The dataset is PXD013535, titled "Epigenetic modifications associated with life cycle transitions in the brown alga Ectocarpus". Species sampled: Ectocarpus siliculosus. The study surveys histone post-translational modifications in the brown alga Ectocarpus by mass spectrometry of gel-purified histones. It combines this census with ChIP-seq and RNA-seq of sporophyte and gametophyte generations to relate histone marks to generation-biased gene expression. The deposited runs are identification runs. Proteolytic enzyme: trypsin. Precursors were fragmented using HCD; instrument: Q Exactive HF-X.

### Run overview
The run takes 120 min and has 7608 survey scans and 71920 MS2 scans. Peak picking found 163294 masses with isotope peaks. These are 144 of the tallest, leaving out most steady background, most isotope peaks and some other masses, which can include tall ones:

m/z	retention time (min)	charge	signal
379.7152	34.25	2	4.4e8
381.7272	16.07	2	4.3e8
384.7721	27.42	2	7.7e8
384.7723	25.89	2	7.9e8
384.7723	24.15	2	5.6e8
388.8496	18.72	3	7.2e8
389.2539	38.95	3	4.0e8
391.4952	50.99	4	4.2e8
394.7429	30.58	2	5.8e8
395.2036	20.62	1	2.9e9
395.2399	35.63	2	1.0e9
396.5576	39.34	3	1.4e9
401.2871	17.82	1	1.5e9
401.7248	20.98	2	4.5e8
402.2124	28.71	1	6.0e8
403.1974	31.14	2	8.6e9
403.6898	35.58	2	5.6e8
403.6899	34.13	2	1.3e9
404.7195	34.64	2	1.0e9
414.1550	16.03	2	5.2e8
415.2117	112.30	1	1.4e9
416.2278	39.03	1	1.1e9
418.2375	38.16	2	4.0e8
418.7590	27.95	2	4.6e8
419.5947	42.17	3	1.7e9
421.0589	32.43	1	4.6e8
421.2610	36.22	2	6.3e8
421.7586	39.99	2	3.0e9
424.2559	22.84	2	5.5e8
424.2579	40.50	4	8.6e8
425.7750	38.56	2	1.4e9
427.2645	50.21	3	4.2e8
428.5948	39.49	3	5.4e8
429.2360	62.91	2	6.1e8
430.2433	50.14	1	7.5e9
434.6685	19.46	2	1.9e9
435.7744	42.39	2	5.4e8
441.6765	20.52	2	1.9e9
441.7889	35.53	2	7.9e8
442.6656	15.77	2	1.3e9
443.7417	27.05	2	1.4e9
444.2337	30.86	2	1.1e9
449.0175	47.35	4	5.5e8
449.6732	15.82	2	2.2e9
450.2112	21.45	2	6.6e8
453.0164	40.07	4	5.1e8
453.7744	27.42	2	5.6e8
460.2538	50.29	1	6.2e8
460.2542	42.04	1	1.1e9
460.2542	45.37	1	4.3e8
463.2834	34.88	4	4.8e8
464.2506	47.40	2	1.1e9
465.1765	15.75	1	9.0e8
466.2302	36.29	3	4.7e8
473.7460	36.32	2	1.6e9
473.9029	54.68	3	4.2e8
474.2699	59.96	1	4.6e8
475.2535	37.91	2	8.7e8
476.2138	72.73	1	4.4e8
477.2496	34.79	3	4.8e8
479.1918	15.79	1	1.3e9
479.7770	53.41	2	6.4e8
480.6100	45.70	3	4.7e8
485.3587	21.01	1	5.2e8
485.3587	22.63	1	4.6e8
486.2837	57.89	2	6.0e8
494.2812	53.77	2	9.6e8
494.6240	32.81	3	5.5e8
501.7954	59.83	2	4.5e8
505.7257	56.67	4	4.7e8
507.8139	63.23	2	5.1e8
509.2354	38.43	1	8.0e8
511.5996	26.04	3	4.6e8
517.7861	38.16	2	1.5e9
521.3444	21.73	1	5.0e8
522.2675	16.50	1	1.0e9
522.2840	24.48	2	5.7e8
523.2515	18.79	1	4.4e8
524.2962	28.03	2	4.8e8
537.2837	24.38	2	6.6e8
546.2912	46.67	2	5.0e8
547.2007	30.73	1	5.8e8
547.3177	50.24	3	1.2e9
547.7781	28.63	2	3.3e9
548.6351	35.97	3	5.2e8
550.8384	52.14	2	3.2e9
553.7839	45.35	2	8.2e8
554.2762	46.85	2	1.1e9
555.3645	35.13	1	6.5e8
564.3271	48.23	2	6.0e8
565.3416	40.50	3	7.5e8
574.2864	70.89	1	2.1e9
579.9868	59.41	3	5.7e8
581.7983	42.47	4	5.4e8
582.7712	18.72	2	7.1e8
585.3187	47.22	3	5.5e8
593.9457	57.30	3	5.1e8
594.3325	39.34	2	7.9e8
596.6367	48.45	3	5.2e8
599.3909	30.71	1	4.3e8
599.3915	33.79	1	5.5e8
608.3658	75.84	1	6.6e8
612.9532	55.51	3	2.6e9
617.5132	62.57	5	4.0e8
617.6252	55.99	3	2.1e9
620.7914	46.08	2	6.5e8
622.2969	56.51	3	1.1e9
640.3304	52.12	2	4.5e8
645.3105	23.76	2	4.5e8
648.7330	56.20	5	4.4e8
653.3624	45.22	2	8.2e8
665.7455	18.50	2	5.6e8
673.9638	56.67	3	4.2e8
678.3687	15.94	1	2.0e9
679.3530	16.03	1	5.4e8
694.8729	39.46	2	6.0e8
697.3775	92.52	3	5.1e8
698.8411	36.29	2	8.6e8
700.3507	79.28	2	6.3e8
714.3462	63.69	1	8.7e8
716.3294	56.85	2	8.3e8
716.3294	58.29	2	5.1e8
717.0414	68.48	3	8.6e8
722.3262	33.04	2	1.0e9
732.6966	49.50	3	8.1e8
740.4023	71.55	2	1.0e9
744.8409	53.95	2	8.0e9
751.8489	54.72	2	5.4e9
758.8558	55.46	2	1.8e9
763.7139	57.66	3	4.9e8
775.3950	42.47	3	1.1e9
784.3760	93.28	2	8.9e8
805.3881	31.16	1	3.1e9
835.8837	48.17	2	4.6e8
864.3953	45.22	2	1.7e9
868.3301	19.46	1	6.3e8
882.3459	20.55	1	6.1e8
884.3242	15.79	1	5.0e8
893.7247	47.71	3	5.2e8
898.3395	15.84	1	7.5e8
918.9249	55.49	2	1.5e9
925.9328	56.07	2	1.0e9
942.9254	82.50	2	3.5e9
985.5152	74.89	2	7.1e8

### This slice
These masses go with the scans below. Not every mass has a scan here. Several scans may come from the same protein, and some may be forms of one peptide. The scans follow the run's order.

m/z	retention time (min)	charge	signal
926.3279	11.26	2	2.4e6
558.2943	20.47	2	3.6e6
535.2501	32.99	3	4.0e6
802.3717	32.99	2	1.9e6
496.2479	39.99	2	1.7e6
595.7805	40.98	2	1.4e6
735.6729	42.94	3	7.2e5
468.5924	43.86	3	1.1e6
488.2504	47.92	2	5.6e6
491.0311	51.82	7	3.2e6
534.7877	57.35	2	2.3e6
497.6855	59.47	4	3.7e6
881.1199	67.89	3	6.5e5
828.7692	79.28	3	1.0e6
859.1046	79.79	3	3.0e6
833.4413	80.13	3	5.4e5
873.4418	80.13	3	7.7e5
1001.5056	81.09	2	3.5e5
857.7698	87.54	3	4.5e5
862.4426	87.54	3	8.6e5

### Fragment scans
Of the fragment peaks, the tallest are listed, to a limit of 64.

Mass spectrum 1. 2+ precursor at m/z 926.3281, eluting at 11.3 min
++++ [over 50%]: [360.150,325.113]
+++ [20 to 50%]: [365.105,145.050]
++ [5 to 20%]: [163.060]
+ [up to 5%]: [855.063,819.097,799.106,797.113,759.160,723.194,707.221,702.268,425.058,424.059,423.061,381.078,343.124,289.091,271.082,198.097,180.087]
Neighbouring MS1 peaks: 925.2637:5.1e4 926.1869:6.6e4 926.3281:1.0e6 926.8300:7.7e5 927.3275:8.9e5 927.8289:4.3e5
Candidate sequences: not identified

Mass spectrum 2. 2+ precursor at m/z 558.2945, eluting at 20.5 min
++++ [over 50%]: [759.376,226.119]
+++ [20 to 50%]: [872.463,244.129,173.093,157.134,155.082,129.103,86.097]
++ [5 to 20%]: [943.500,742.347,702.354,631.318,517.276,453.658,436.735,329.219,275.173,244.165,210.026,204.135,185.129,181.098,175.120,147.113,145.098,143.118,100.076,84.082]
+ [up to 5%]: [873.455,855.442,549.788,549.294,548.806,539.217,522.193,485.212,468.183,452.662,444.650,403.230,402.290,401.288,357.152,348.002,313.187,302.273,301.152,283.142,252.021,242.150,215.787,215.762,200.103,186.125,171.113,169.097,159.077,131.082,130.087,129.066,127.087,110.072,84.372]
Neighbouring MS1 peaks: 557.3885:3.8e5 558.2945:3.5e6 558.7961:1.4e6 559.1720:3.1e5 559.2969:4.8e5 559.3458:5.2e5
Candidate sequences:
  ATAIGANNQAGK: almost certain, 99%
From: Proteasome subunit alpha type (Esi_0056_0116, D8LQ20)
Ion assignments:
147.11	y1
204.14	y2
275.17	y3
403.23	y4
517.28	y5
631.32	y6
702.35	y7
759.38	y8
872.46	y9
436.74	y9^2
943.50	y10
173.09	b2
244.13	b3
129.10	y1-H2O
130.09	y1-NH3
186.13	y2-H2O
742.35	y8-NH3
855.44	y9-NH3
155.08	b2-H2O
226.12	b3-H2O
145.10	a2
549.29	p-H2O^2
549.79	p-NH3^2
129.07	int. GA
143.12	int. IG-CO
157.13	int. AI-CO
171.11	int. IG
185.13	int. AI
200.10	int. QA
242.15	int. AIG
313.19	int. AIGA
357.15	int. NNQ
84.08	Imm-K-NH3
86.10	Imm-L/I

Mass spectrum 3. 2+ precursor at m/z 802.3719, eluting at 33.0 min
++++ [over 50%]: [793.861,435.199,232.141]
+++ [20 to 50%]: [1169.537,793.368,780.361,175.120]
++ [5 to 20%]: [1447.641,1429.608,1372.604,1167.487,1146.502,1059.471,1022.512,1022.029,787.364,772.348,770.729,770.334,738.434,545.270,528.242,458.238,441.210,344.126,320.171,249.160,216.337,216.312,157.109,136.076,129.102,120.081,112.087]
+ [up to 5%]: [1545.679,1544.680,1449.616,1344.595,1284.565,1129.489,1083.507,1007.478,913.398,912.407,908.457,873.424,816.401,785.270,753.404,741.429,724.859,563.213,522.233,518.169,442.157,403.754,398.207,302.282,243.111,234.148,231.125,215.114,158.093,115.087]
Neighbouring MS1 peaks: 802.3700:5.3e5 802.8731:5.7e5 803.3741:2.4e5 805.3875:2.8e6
Candidate sequences:
  RYDSSTTTFSPEGR: almost certain, 99%
From: Proteasome subunit alpha type (Esi_0056_0116, D8LQ20)
Ion assignments:
175.12	y1
232.14	y2
458.24	y4
545.27	y5
793.37	y7
1169.54	y11
1284.57	y12
1447.64	y13
320.17	b2
435.20	b3
522.23	b4
912.41	b8
1059.47	b9
1146.50	b10
1372.60	b12
1429.61	b13
157.11	y1-H2O
158.09	y1-NH3
215.11	y2-NH3
441.21	y4-NH3
528.24	y5-NH3
1129.49	b10-NH3
793.86	p-NH3^2
112.09	Imm-R-NH3
120.08	Imm-F
136.08	Imm-Y

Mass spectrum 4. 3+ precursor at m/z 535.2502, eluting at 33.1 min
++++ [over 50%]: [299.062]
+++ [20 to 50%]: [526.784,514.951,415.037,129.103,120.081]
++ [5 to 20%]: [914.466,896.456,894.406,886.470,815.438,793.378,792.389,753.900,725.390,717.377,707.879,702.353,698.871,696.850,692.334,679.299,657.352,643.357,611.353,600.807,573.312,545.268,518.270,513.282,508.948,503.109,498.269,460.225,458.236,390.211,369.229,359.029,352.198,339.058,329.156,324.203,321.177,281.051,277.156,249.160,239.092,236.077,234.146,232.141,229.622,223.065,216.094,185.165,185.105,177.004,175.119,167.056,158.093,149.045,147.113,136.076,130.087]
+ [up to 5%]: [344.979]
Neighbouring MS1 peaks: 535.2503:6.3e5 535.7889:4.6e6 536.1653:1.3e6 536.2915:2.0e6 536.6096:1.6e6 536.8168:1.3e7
Same neutral mass as scan 3, at another charge and at about the same time. Recurring here: that scan's y1, y2, y4, y5 and y7.
Candidate sequences:
  RYDSSTTTFSPEGR: highly likely, 90%
From: Proteasome subunit alpha type (Esi_0056_0116, D8LQ20)
Ion assignments:
175.12	y1
232.14	y2
458.24	y4
229.62	y4^2
545.27	y5
692.33	y6
793.38	y7
158.09	y1-NH3
894.41	b8-H2O
120.08	Imm-F
136.08	Imm-Y

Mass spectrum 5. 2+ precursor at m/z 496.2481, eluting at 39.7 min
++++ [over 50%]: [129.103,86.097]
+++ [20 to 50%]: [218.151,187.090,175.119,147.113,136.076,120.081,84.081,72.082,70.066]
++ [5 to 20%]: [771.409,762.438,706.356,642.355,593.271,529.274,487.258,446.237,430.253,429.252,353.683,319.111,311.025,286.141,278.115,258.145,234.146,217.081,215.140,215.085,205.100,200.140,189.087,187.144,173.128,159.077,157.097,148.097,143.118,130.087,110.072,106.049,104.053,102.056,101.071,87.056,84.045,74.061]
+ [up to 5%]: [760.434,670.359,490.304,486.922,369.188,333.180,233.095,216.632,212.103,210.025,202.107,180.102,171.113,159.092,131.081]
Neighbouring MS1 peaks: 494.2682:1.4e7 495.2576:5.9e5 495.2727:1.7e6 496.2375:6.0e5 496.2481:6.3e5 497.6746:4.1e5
Candidate sequences:
  DGIIM[+15.9949]AAER: about even, 60%
From: Proteasome subunit alpha type (Esi_0056_0116, D8LQ20), if the peptide is right
Ion assignments:
175.12	y1
446.24	y4
593.27	y5
706.36	y6
353.68	y6^2
286.14	b3
529.27	y5-CH4SO
642.36	y6-CH4SO
258.15	a3
84.05	Imm-E-H2O
86.10	Imm-L/I
102.06	Imm-E
104.05	Imm-M

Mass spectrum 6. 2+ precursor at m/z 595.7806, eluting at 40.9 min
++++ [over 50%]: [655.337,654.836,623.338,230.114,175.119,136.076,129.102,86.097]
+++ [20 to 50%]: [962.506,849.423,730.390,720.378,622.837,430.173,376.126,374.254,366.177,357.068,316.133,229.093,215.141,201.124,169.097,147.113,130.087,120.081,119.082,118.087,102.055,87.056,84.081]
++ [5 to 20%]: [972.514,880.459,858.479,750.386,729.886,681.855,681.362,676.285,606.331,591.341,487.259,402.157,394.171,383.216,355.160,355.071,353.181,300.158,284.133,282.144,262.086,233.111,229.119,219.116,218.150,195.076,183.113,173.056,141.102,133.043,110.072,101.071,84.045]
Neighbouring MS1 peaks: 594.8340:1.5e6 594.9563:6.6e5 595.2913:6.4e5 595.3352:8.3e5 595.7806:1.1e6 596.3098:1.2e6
Candidate sequences:
  EVAAETATQGDV: highly likely, 90%
From: Proteasome subunit alpha type (Esi_0056_0116, D8LQ20)
Ion assignments:
118.09	y1
233.11	y2
229.12	b2
300.16	b3
282.14	b3-H2O
353.18	b4-H2O
102.06	a1
201.12	a2
84.05	Imm-E-H2O
101.07	Imm-Q

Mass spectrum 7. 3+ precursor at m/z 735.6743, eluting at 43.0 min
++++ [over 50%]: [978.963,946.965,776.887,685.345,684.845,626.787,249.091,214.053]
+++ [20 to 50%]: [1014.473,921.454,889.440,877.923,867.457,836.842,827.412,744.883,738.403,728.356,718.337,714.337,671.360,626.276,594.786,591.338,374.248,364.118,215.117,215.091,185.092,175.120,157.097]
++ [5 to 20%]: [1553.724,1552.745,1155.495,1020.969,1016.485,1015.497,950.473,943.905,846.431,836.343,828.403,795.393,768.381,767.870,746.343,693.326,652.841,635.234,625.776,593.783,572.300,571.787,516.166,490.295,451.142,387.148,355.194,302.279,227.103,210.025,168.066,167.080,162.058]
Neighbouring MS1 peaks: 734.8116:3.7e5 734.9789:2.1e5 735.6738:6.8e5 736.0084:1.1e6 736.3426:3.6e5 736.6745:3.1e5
Candidate sequences:
  TM[+15.9949]DSTTPSPEKM[+15.9949]EFTTITR: almost certain, 99%
From: Proteasome subunit alpha type (Esi_0056_0116, D8LQ20)
Ion assignments:
175.12	y1
490.30	y4
591.34	y5
738.40	y6
867.46	y7
1014.47	y8
571.79	y9^2
684.85	y11^2
728.36	y12^2
1552.75	y13
776.89	y13^2
827.41	y14^2
877.92	y15^2
921.45	y16^2
978.96	y17^2
249.09	b2
364.12	b3
451.14	b4
652.84	y11-CH4SO^2
744.88	y13-CH4SO^2
767.87	y13-H2O^2
768.38	y13-NH3^2
946.97	y17-CH4SO^2
185.09	b2-CH4SO
387.15	b4-CH4SO
635.23	b6-H2O
714.34	p-CH4SO^3
227.10	int. PE
355.19	int. PEK
685.35	y11^2 13C

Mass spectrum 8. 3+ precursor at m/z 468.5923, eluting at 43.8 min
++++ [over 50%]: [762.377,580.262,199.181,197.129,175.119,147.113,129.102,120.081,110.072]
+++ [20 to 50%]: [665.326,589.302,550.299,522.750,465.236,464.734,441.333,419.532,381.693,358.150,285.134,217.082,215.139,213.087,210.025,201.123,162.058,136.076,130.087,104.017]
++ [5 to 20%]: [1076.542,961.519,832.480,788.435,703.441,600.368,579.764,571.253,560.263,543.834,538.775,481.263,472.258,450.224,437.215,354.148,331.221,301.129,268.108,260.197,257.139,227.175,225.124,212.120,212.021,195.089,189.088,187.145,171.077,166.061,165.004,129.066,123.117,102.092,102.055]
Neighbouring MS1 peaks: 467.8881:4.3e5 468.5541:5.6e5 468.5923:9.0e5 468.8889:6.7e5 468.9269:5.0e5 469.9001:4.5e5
Candidate sequences:
  ILTDEESDKILK: almost certain, 99%
From: Proteasome subunit alpha type (Esi_0056_0116, D8LQ20)
Ion assignments:
147.11	y1
260.20	y2
187.15	y3^2
703.44	y6
832.48	y7
961.52	y8
481.26	y8^2
1076.54	y9
538.78	y9^2
589.30	y10^2
227.18	b2
129.10	y1-H2O
130.09	y1-NH3
472.26	y8-H2O^2
199.18	a2
102.06	Imm-E
Apparently also in the isolation window: FHYGHPDIFDR, 3+, precursor 468.55. Ions: y1 175.12, b2 285.13, y3 437.22, y4 550.30, y5 665.33, y6 762.38

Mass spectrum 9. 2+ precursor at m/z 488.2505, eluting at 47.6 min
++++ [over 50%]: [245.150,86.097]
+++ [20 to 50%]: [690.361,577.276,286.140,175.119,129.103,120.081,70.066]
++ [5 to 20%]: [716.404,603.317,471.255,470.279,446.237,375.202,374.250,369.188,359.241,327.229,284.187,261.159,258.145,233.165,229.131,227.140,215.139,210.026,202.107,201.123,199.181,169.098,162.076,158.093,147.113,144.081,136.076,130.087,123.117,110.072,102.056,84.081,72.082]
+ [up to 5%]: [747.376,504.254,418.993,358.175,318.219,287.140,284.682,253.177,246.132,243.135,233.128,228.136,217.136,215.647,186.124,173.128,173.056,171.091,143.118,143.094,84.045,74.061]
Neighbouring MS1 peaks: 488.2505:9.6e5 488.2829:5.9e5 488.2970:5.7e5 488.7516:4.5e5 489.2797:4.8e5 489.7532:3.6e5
Candidate sequences:
  DGIIMAAER: highly likely, 95%
From: Proteasome subunit alpha type (Esi_0056_0116, D8LQ20)
Ion assignments:
175.12	y1
375.20	y3
446.24	y4
577.28	y5
690.36	y6
173.06	b2
286.14	b3
158.09	y1-NH3
358.18	y3-NH3
258.15	a3
84.05	Imm-E-H2O
86.10	Imm-L/I
102.06	Imm-E

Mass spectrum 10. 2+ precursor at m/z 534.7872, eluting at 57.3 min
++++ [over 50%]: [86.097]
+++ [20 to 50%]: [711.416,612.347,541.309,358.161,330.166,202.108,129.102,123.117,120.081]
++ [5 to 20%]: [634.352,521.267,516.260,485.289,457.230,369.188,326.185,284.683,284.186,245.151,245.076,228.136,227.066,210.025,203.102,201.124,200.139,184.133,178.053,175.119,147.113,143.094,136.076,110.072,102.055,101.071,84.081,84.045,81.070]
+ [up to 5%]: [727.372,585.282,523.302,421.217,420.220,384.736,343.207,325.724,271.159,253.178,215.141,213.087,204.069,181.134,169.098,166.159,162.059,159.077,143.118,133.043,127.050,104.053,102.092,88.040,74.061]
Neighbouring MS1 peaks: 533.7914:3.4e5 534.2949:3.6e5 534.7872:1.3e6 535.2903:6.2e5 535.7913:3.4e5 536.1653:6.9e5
Candidate sequences:
  [+42.0106]-SDLVAPTPAR: almost certain, 99%
From: ACT domain-containing protein (Esi_0019_0004, D8LH40)
Ion assignments:
175.12	y1
343.21	y3
541.31	y5
271.16	y5^2
612.35	y6
711.42	y7
245.08	b2
358.16	b3
457.23	b4
326.19	y3-NH3
523.30	y5-H2O
227.07	b2-H2O
102.06	a1
330.17	a3
169.10	int. AP
74.06	Imm-T
86.10	Imm-L/I
88.04	Imm-D

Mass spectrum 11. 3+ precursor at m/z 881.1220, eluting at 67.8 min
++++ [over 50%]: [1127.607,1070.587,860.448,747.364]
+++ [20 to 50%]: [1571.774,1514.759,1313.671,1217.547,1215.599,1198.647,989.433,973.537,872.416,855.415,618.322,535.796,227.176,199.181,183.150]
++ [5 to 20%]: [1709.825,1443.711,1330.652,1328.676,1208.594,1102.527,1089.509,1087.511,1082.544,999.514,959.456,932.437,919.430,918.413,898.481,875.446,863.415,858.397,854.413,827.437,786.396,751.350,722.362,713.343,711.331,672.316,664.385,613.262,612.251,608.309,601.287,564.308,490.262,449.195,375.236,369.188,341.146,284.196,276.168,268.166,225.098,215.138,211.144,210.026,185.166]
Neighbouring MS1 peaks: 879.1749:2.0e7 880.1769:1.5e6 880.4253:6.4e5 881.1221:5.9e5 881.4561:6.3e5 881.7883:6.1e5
Candidate sequences:
  IIGATAHYATTDLDAGPIIEQDVTR: almost certain, 99%
From: ACT domain-containing protein (Esi_0019_0004, D8LH40)
Ion assignments:
276.17	y2
375.24	y3
490.26	y4
618.32	y5
747.36	y6
860.45	y7
973.54	y8
1070.59	y9
535.80	y9^2
1127.61	y10
564.31	y10^2
1198.65	y11
1313.67	y12
227.18	b2
284.20	b3
664.39	b7
827.44	b8
898.48	b9
1215.60	b12
608.31	b12^2
1328.68	b13
1443.71	b14
722.36	b14^2
1514.76	b15
1571.77	b16
786.40	b16^2
199.18	a2
875.45	p-NH3^3
183.15	int. PI-CO
211.14	int. PI
268.17	int. GPI
341.15	int. DAGP

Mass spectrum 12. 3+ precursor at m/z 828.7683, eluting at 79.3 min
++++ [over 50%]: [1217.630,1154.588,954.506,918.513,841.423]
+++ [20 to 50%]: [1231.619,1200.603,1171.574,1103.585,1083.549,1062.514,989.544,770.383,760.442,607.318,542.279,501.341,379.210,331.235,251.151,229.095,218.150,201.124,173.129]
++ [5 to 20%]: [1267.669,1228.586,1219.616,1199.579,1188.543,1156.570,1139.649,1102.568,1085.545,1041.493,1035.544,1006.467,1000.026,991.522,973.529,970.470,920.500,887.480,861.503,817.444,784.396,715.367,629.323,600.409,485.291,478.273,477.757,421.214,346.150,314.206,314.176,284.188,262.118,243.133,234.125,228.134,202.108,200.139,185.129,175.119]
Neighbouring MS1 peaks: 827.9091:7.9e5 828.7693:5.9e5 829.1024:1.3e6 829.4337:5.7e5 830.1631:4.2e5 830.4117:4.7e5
Candidate sequences:
  LHQVEYAIEAINNAGTC[+57.0215]VGILAK: almost certain, 99%
From: Proteasome subunit alpha type (Esi_0056_0116, D8LQ20)
Ion assignments:
218.15	y2
331.24	y3
501.34	y5
600.41	y6
760.44	y7
918.51	y9
989.54	y10
1103.59	y11
1217.63	y12
251.15	b2
379.21	b3
478.27	b4
607.32	b5
770.38	b6
841.42	b7
421.21	b7^2
954.51	b8
477.76	b8^2
1083.55	b9
542.28	b9^2
1154.59	b10
1267.67	b11
200.14	y2-H2O
201.12	y2-NH3
314.21	y3-NH3
1200.60	y12-NH3
185.13	int. AI
228.13	int. QV
229.10	int. NN
243.13	int. IE

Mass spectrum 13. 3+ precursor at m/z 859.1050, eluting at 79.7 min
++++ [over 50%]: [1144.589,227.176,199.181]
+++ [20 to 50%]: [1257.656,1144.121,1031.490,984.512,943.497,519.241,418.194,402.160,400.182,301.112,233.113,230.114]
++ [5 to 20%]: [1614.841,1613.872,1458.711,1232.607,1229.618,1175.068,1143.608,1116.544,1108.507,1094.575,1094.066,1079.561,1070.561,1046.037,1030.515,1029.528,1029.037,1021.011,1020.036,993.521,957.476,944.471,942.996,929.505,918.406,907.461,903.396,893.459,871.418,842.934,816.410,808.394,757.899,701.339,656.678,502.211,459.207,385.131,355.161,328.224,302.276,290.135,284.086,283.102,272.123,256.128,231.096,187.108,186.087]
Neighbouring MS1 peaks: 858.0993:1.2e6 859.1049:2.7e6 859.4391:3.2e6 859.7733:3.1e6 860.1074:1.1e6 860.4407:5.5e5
Candidate sequences:
  ILTDEESDKILKEVAAETATQGDV: almost certain, 99%
From: Proteasome subunit alpha type (Esi_0056_0116, D8LQ20)
Ion assignments:
233.11	y2
290.14	y3
418.19	y4
519.24	y5
1175.07	y22^2
227.18	b2
328.22	b3
701.34	b6
903.40	b8
1031.49	b9
1257.66	b11
757.90	b13^2
1613.87	b14
943.00	b17^2
993.52	b18^2
1029.04	b19^2
1079.56	b20^2
1229.62	b23^2
272.12	y3-H2O
400.18	y4-H2O
502.21	y5-NH3
984.51	b18-H2O^2
1020.04	b19-H2O^2
1070.56	b20-H2O^2
199.18	a2
186.09	int. QG
230.11	int. TQ
231.10	int. ET
301.11	int. QGD
402.16	int. TQGD
459.21	int. LTDE
943.50	b17^2 13C

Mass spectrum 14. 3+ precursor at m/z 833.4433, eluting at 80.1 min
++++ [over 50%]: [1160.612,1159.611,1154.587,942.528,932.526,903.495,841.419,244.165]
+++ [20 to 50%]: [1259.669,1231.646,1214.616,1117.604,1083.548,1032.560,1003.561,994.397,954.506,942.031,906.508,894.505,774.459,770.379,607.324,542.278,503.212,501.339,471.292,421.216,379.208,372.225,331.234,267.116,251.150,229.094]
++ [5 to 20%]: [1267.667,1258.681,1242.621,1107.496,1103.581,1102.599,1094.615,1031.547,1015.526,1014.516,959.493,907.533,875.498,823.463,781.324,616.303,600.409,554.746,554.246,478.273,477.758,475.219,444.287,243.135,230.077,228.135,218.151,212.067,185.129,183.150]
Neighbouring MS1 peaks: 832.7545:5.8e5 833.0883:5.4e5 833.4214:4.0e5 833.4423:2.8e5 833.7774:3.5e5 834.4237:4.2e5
Against scan 12, the neutral mass is about 14.03 Da heavier. Recurring here: that scan's b9, b9^2, b10, b11, y2, y3, y5 and y6. Moved by the same mass: that scan's y7 to 774.46, y9 to 932.53, y10 to 1003.56, y11 to 1117.60, y12 to 1231.65.
Candidate sequences:
  LHQVEYAIEAINNAGTC[+71.0371]VGILAK: highly likely, 90%
From: Proteasome subunit alpha type (Esi_0056_0116, D8LQ20)
Ion assignments:
218.15	y2
331.23	y3
501.34	y5
600.41	y6
774.46	y7
875.50	y8
932.53	y9
1003.56	y10
1117.60	y11
1231.65	y12
251.15	b2
379.21	b3
478.27	b4
607.32	b5
770.38	b6
841.42	b7
421.22	b7^2
954.51	b8
477.76	b8^2
1083.55	b9
542.28	b9^2
1154.59	b10
1267.67	b11
1214.62	y12-NH3
185.13	int. AI
228.14	int. QV
229.09	int. NN
243.14	int. IE

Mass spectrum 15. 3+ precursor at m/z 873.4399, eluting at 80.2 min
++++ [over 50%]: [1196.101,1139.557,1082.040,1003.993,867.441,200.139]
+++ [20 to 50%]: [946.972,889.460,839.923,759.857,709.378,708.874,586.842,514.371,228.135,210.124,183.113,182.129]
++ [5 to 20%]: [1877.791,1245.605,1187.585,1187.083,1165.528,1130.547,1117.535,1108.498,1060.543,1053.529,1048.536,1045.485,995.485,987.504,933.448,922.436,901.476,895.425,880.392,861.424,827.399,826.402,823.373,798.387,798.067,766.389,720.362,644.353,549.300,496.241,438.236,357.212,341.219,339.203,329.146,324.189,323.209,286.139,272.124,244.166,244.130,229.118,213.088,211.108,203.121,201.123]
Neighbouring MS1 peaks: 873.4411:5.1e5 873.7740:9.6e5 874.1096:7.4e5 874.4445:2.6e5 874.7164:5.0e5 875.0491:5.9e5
Candidate sequences: no confident match

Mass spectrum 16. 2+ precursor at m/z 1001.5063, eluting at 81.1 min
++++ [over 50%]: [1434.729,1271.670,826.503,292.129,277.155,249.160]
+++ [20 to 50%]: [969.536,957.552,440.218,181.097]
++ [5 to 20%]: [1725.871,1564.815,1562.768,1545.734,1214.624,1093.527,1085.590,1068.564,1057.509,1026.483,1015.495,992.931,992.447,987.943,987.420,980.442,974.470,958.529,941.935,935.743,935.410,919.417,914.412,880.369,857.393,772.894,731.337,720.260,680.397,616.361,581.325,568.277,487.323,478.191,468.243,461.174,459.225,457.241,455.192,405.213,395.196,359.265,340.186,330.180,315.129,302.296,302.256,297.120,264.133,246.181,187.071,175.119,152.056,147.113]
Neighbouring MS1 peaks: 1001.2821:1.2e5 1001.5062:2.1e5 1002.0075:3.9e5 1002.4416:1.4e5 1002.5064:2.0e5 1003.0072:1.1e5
Candidate sequences:
  YLYQYGEQMPLEQLVK: almost certain, 99%
From: Proteasome subunit alpha type (Esi_0056_0116, D8LQ20)
Ion assignments:
147.11	y1
246.18	y2
359.27	y3
487.32	y4
616.36	y5
826.50	y7
957.55	y8
1085.59	y9
1271.67	y11
1434.73	y12
1725.87	y14
277.16	b2
440.22	b3
568.28	b4
731.34	b5
1068.56	y9-NH3
772.89	y13-H2O^2
249.16	a2
187.07	int. GE
264.13	int. YQ-CO
292.13	int. YQ
297.12	int. GEQ-H2O
315.13	int. GEQ
340.19	int. PLE
405.21	int. LYQ
455.19	int. YQY
468.24	int. PLEQ
478.19	int. QYGE
581.33	int. PLEQL
680.40	int. PLEQLV

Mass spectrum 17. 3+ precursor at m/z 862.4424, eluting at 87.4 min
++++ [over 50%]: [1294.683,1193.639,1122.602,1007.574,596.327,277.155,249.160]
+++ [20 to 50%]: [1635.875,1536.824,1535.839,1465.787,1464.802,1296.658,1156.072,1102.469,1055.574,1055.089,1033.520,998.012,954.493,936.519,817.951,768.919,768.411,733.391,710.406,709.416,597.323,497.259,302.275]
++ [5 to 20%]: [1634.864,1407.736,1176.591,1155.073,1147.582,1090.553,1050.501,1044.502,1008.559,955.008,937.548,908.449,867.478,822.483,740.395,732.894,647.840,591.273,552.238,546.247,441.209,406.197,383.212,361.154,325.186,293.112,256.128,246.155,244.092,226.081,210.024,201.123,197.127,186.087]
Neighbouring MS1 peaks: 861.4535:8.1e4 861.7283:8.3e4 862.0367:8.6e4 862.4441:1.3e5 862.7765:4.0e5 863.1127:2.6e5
Candidate sequences:
  LYENASC[+71.0371]VVAGLTADANLLVNHAR: highly likely, 90%
From: Proteasome subunit alpha type (Esi_0056_0116, D8LQ20)
Ion assignments:
246.16	y2
383.21	y3
497.26	y4
596.33	y5
709.42	y6
822.48	y7
936.52	y8
1007.57	y9
1122.60	y10
1193.64	y11
597.32	y11^2
1294.68	y12
647.84	y12^2
1464.80	y14
732.89	y14^2
1535.84	y15
768.41	y15^2
817.95	y16^2
867.48	y17^2
954.49	y18^2
998.01	y19^2
1090.55	y21^2
1155.07	y22^2
277.16	b2
406.20	b3
591.27	b5
1050.50	b9
1176.59	y11-NH3
249.16	a2
186.09	int. NA
226.08	int. EN-H2O
244.09	int. EN
293.11	int. YE
361.15	int. SC[+71.0371]V
733.39	y14^2 13C
768.92	y15^2 13C

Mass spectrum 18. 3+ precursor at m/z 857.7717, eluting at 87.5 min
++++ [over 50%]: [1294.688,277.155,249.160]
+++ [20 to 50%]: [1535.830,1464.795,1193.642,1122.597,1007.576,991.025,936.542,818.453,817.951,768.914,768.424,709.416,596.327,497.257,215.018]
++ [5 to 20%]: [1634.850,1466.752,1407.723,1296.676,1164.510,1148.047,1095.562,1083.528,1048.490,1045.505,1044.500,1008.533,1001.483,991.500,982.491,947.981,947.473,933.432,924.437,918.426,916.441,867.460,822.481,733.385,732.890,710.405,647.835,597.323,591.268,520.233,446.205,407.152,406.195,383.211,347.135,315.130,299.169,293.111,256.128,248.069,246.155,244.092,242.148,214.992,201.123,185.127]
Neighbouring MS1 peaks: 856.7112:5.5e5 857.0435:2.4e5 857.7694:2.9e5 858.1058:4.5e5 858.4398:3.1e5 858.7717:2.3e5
Relative to scan 17, this peptide measures about 14.01 Da lighter. The peaks in common include that scan's y11^2, y12, y12^2, y14, y14^2, y15, y15^2 and y16^2. Shifted by that mass, divided by the ion's charge: scan 17's y19^2 to 991.03.
Candidate sequences:
  LYENASC[+57.0215]VVAGLTADANLLVNHAR: almost certain, 99%
From: Proteasome subunit alpha type (Esi_0056_0116, D8LQ20)
Ion assignments:
246.16	y2
383.21	y3
497.26	y4
596.33	y5
709.42	y6
822.48	y7
936.54	y8
1007.58	y9
1122.60	y10
1193.64	y11
597.32	y11^2
1294.69	y12
647.84	y12^2
1464.80	y14
732.89	y14^2
1535.83	y15
768.42	y15^2
817.95	y16^2
991.03	y19^2
277.16	b2
406.20	b3
520.23	b4
591.27	b5
982.49	y19-NH3^2
249.16	a2
242.15	int. AGL
244.09	int. EN
248.07	int. SC[+57.0215]
293.11	int. YE
299.17	int. ANL
315.13	int. ENA
446.21	int. SC[+57.0215]VV
733.39	y14^2 13C
818.45	y16^2 13C

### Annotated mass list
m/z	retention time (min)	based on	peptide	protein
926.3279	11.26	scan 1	not assigned	-
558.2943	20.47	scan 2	ATAIGANNQAGK	Proteasome subunit alpha type (D8LQ20)
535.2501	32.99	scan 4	RYDSSTTTFSPEGR	Proteasome subunit alpha type (D8LQ20)
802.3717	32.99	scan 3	RYDSSTTTFSPEGR	Proteasome subunit alpha type (D8LQ20)
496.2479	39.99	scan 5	DGIIM[+15.9949]AAER (uncertain)	Proteasome subunit alpha type (D8LQ20), if the peptide is right
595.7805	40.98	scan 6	EVAAETATQGDV	Proteasome subunit alpha type (D8LQ20)
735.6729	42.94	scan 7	TM[+15.9949]DSTTPSPEKM[+15.9949]EFTTITR	Proteasome subunit alpha type (D8LQ20)
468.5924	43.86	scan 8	ILTDEESDKILK	Proteasome subunit alpha type (D8LQ20)
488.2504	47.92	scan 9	DGIIMAAER	Proteasome subunit alpha type (D8LQ20)
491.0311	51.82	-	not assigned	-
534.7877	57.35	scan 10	[+42.0106]-SDLVAPTPAR	ACT domain-containing protein (D8LH40)
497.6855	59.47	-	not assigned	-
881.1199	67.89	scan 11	IIGATAHYATTDLDAGPIIEQDVTR	ACT domain-containing protein (D8LH40)
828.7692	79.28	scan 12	LHQVEYAIEAINNAGTC[+57.0215]VGILAK	Proteasome subunit alpha type (D8LQ20)
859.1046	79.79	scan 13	ILTDEESDKILKEVAAETATQGDV	Proteasome subunit alpha type (D8LQ20)
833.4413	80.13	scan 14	LHQVEYAIEAINNAGTC[+71.0371]VGILAK	Proteasome subunit alpha type (D8LQ20)
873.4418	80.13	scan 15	not assigned	-
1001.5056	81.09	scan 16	YLYQYGEQMPLEQLVK	Proteasome subunit alpha type (D8LQ20)
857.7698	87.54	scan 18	LYENASC[+57.0215]VVAGLTADANLLVNHAR	Proteasome subunit alpha type (D8LQ20)
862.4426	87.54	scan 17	LYENASC[+71.0371]VVAGLTADANLLVNHAR	Proteasome subunit alpha type (D8LQ20)

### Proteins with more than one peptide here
- Scans 2, 3, 4, 6, 7, 8, 9, 12, 13, 14, 16, 17 and 18: 10 peptides of Proteasome subunit alpha type (Esi_0056_0116, D8LQ20). These scans cover residues 4-49, 68-91, 97-112, 161-172, 199-217 and 226-249 of its 249 residues. Scan 5 may belong here too.
- Scans 10 and 11: 2 peptides of ACT domain-containing protein (Esi_0019_0004, D8LH40). These scans cover residues 2-11 and 269-293 of its 339 residues.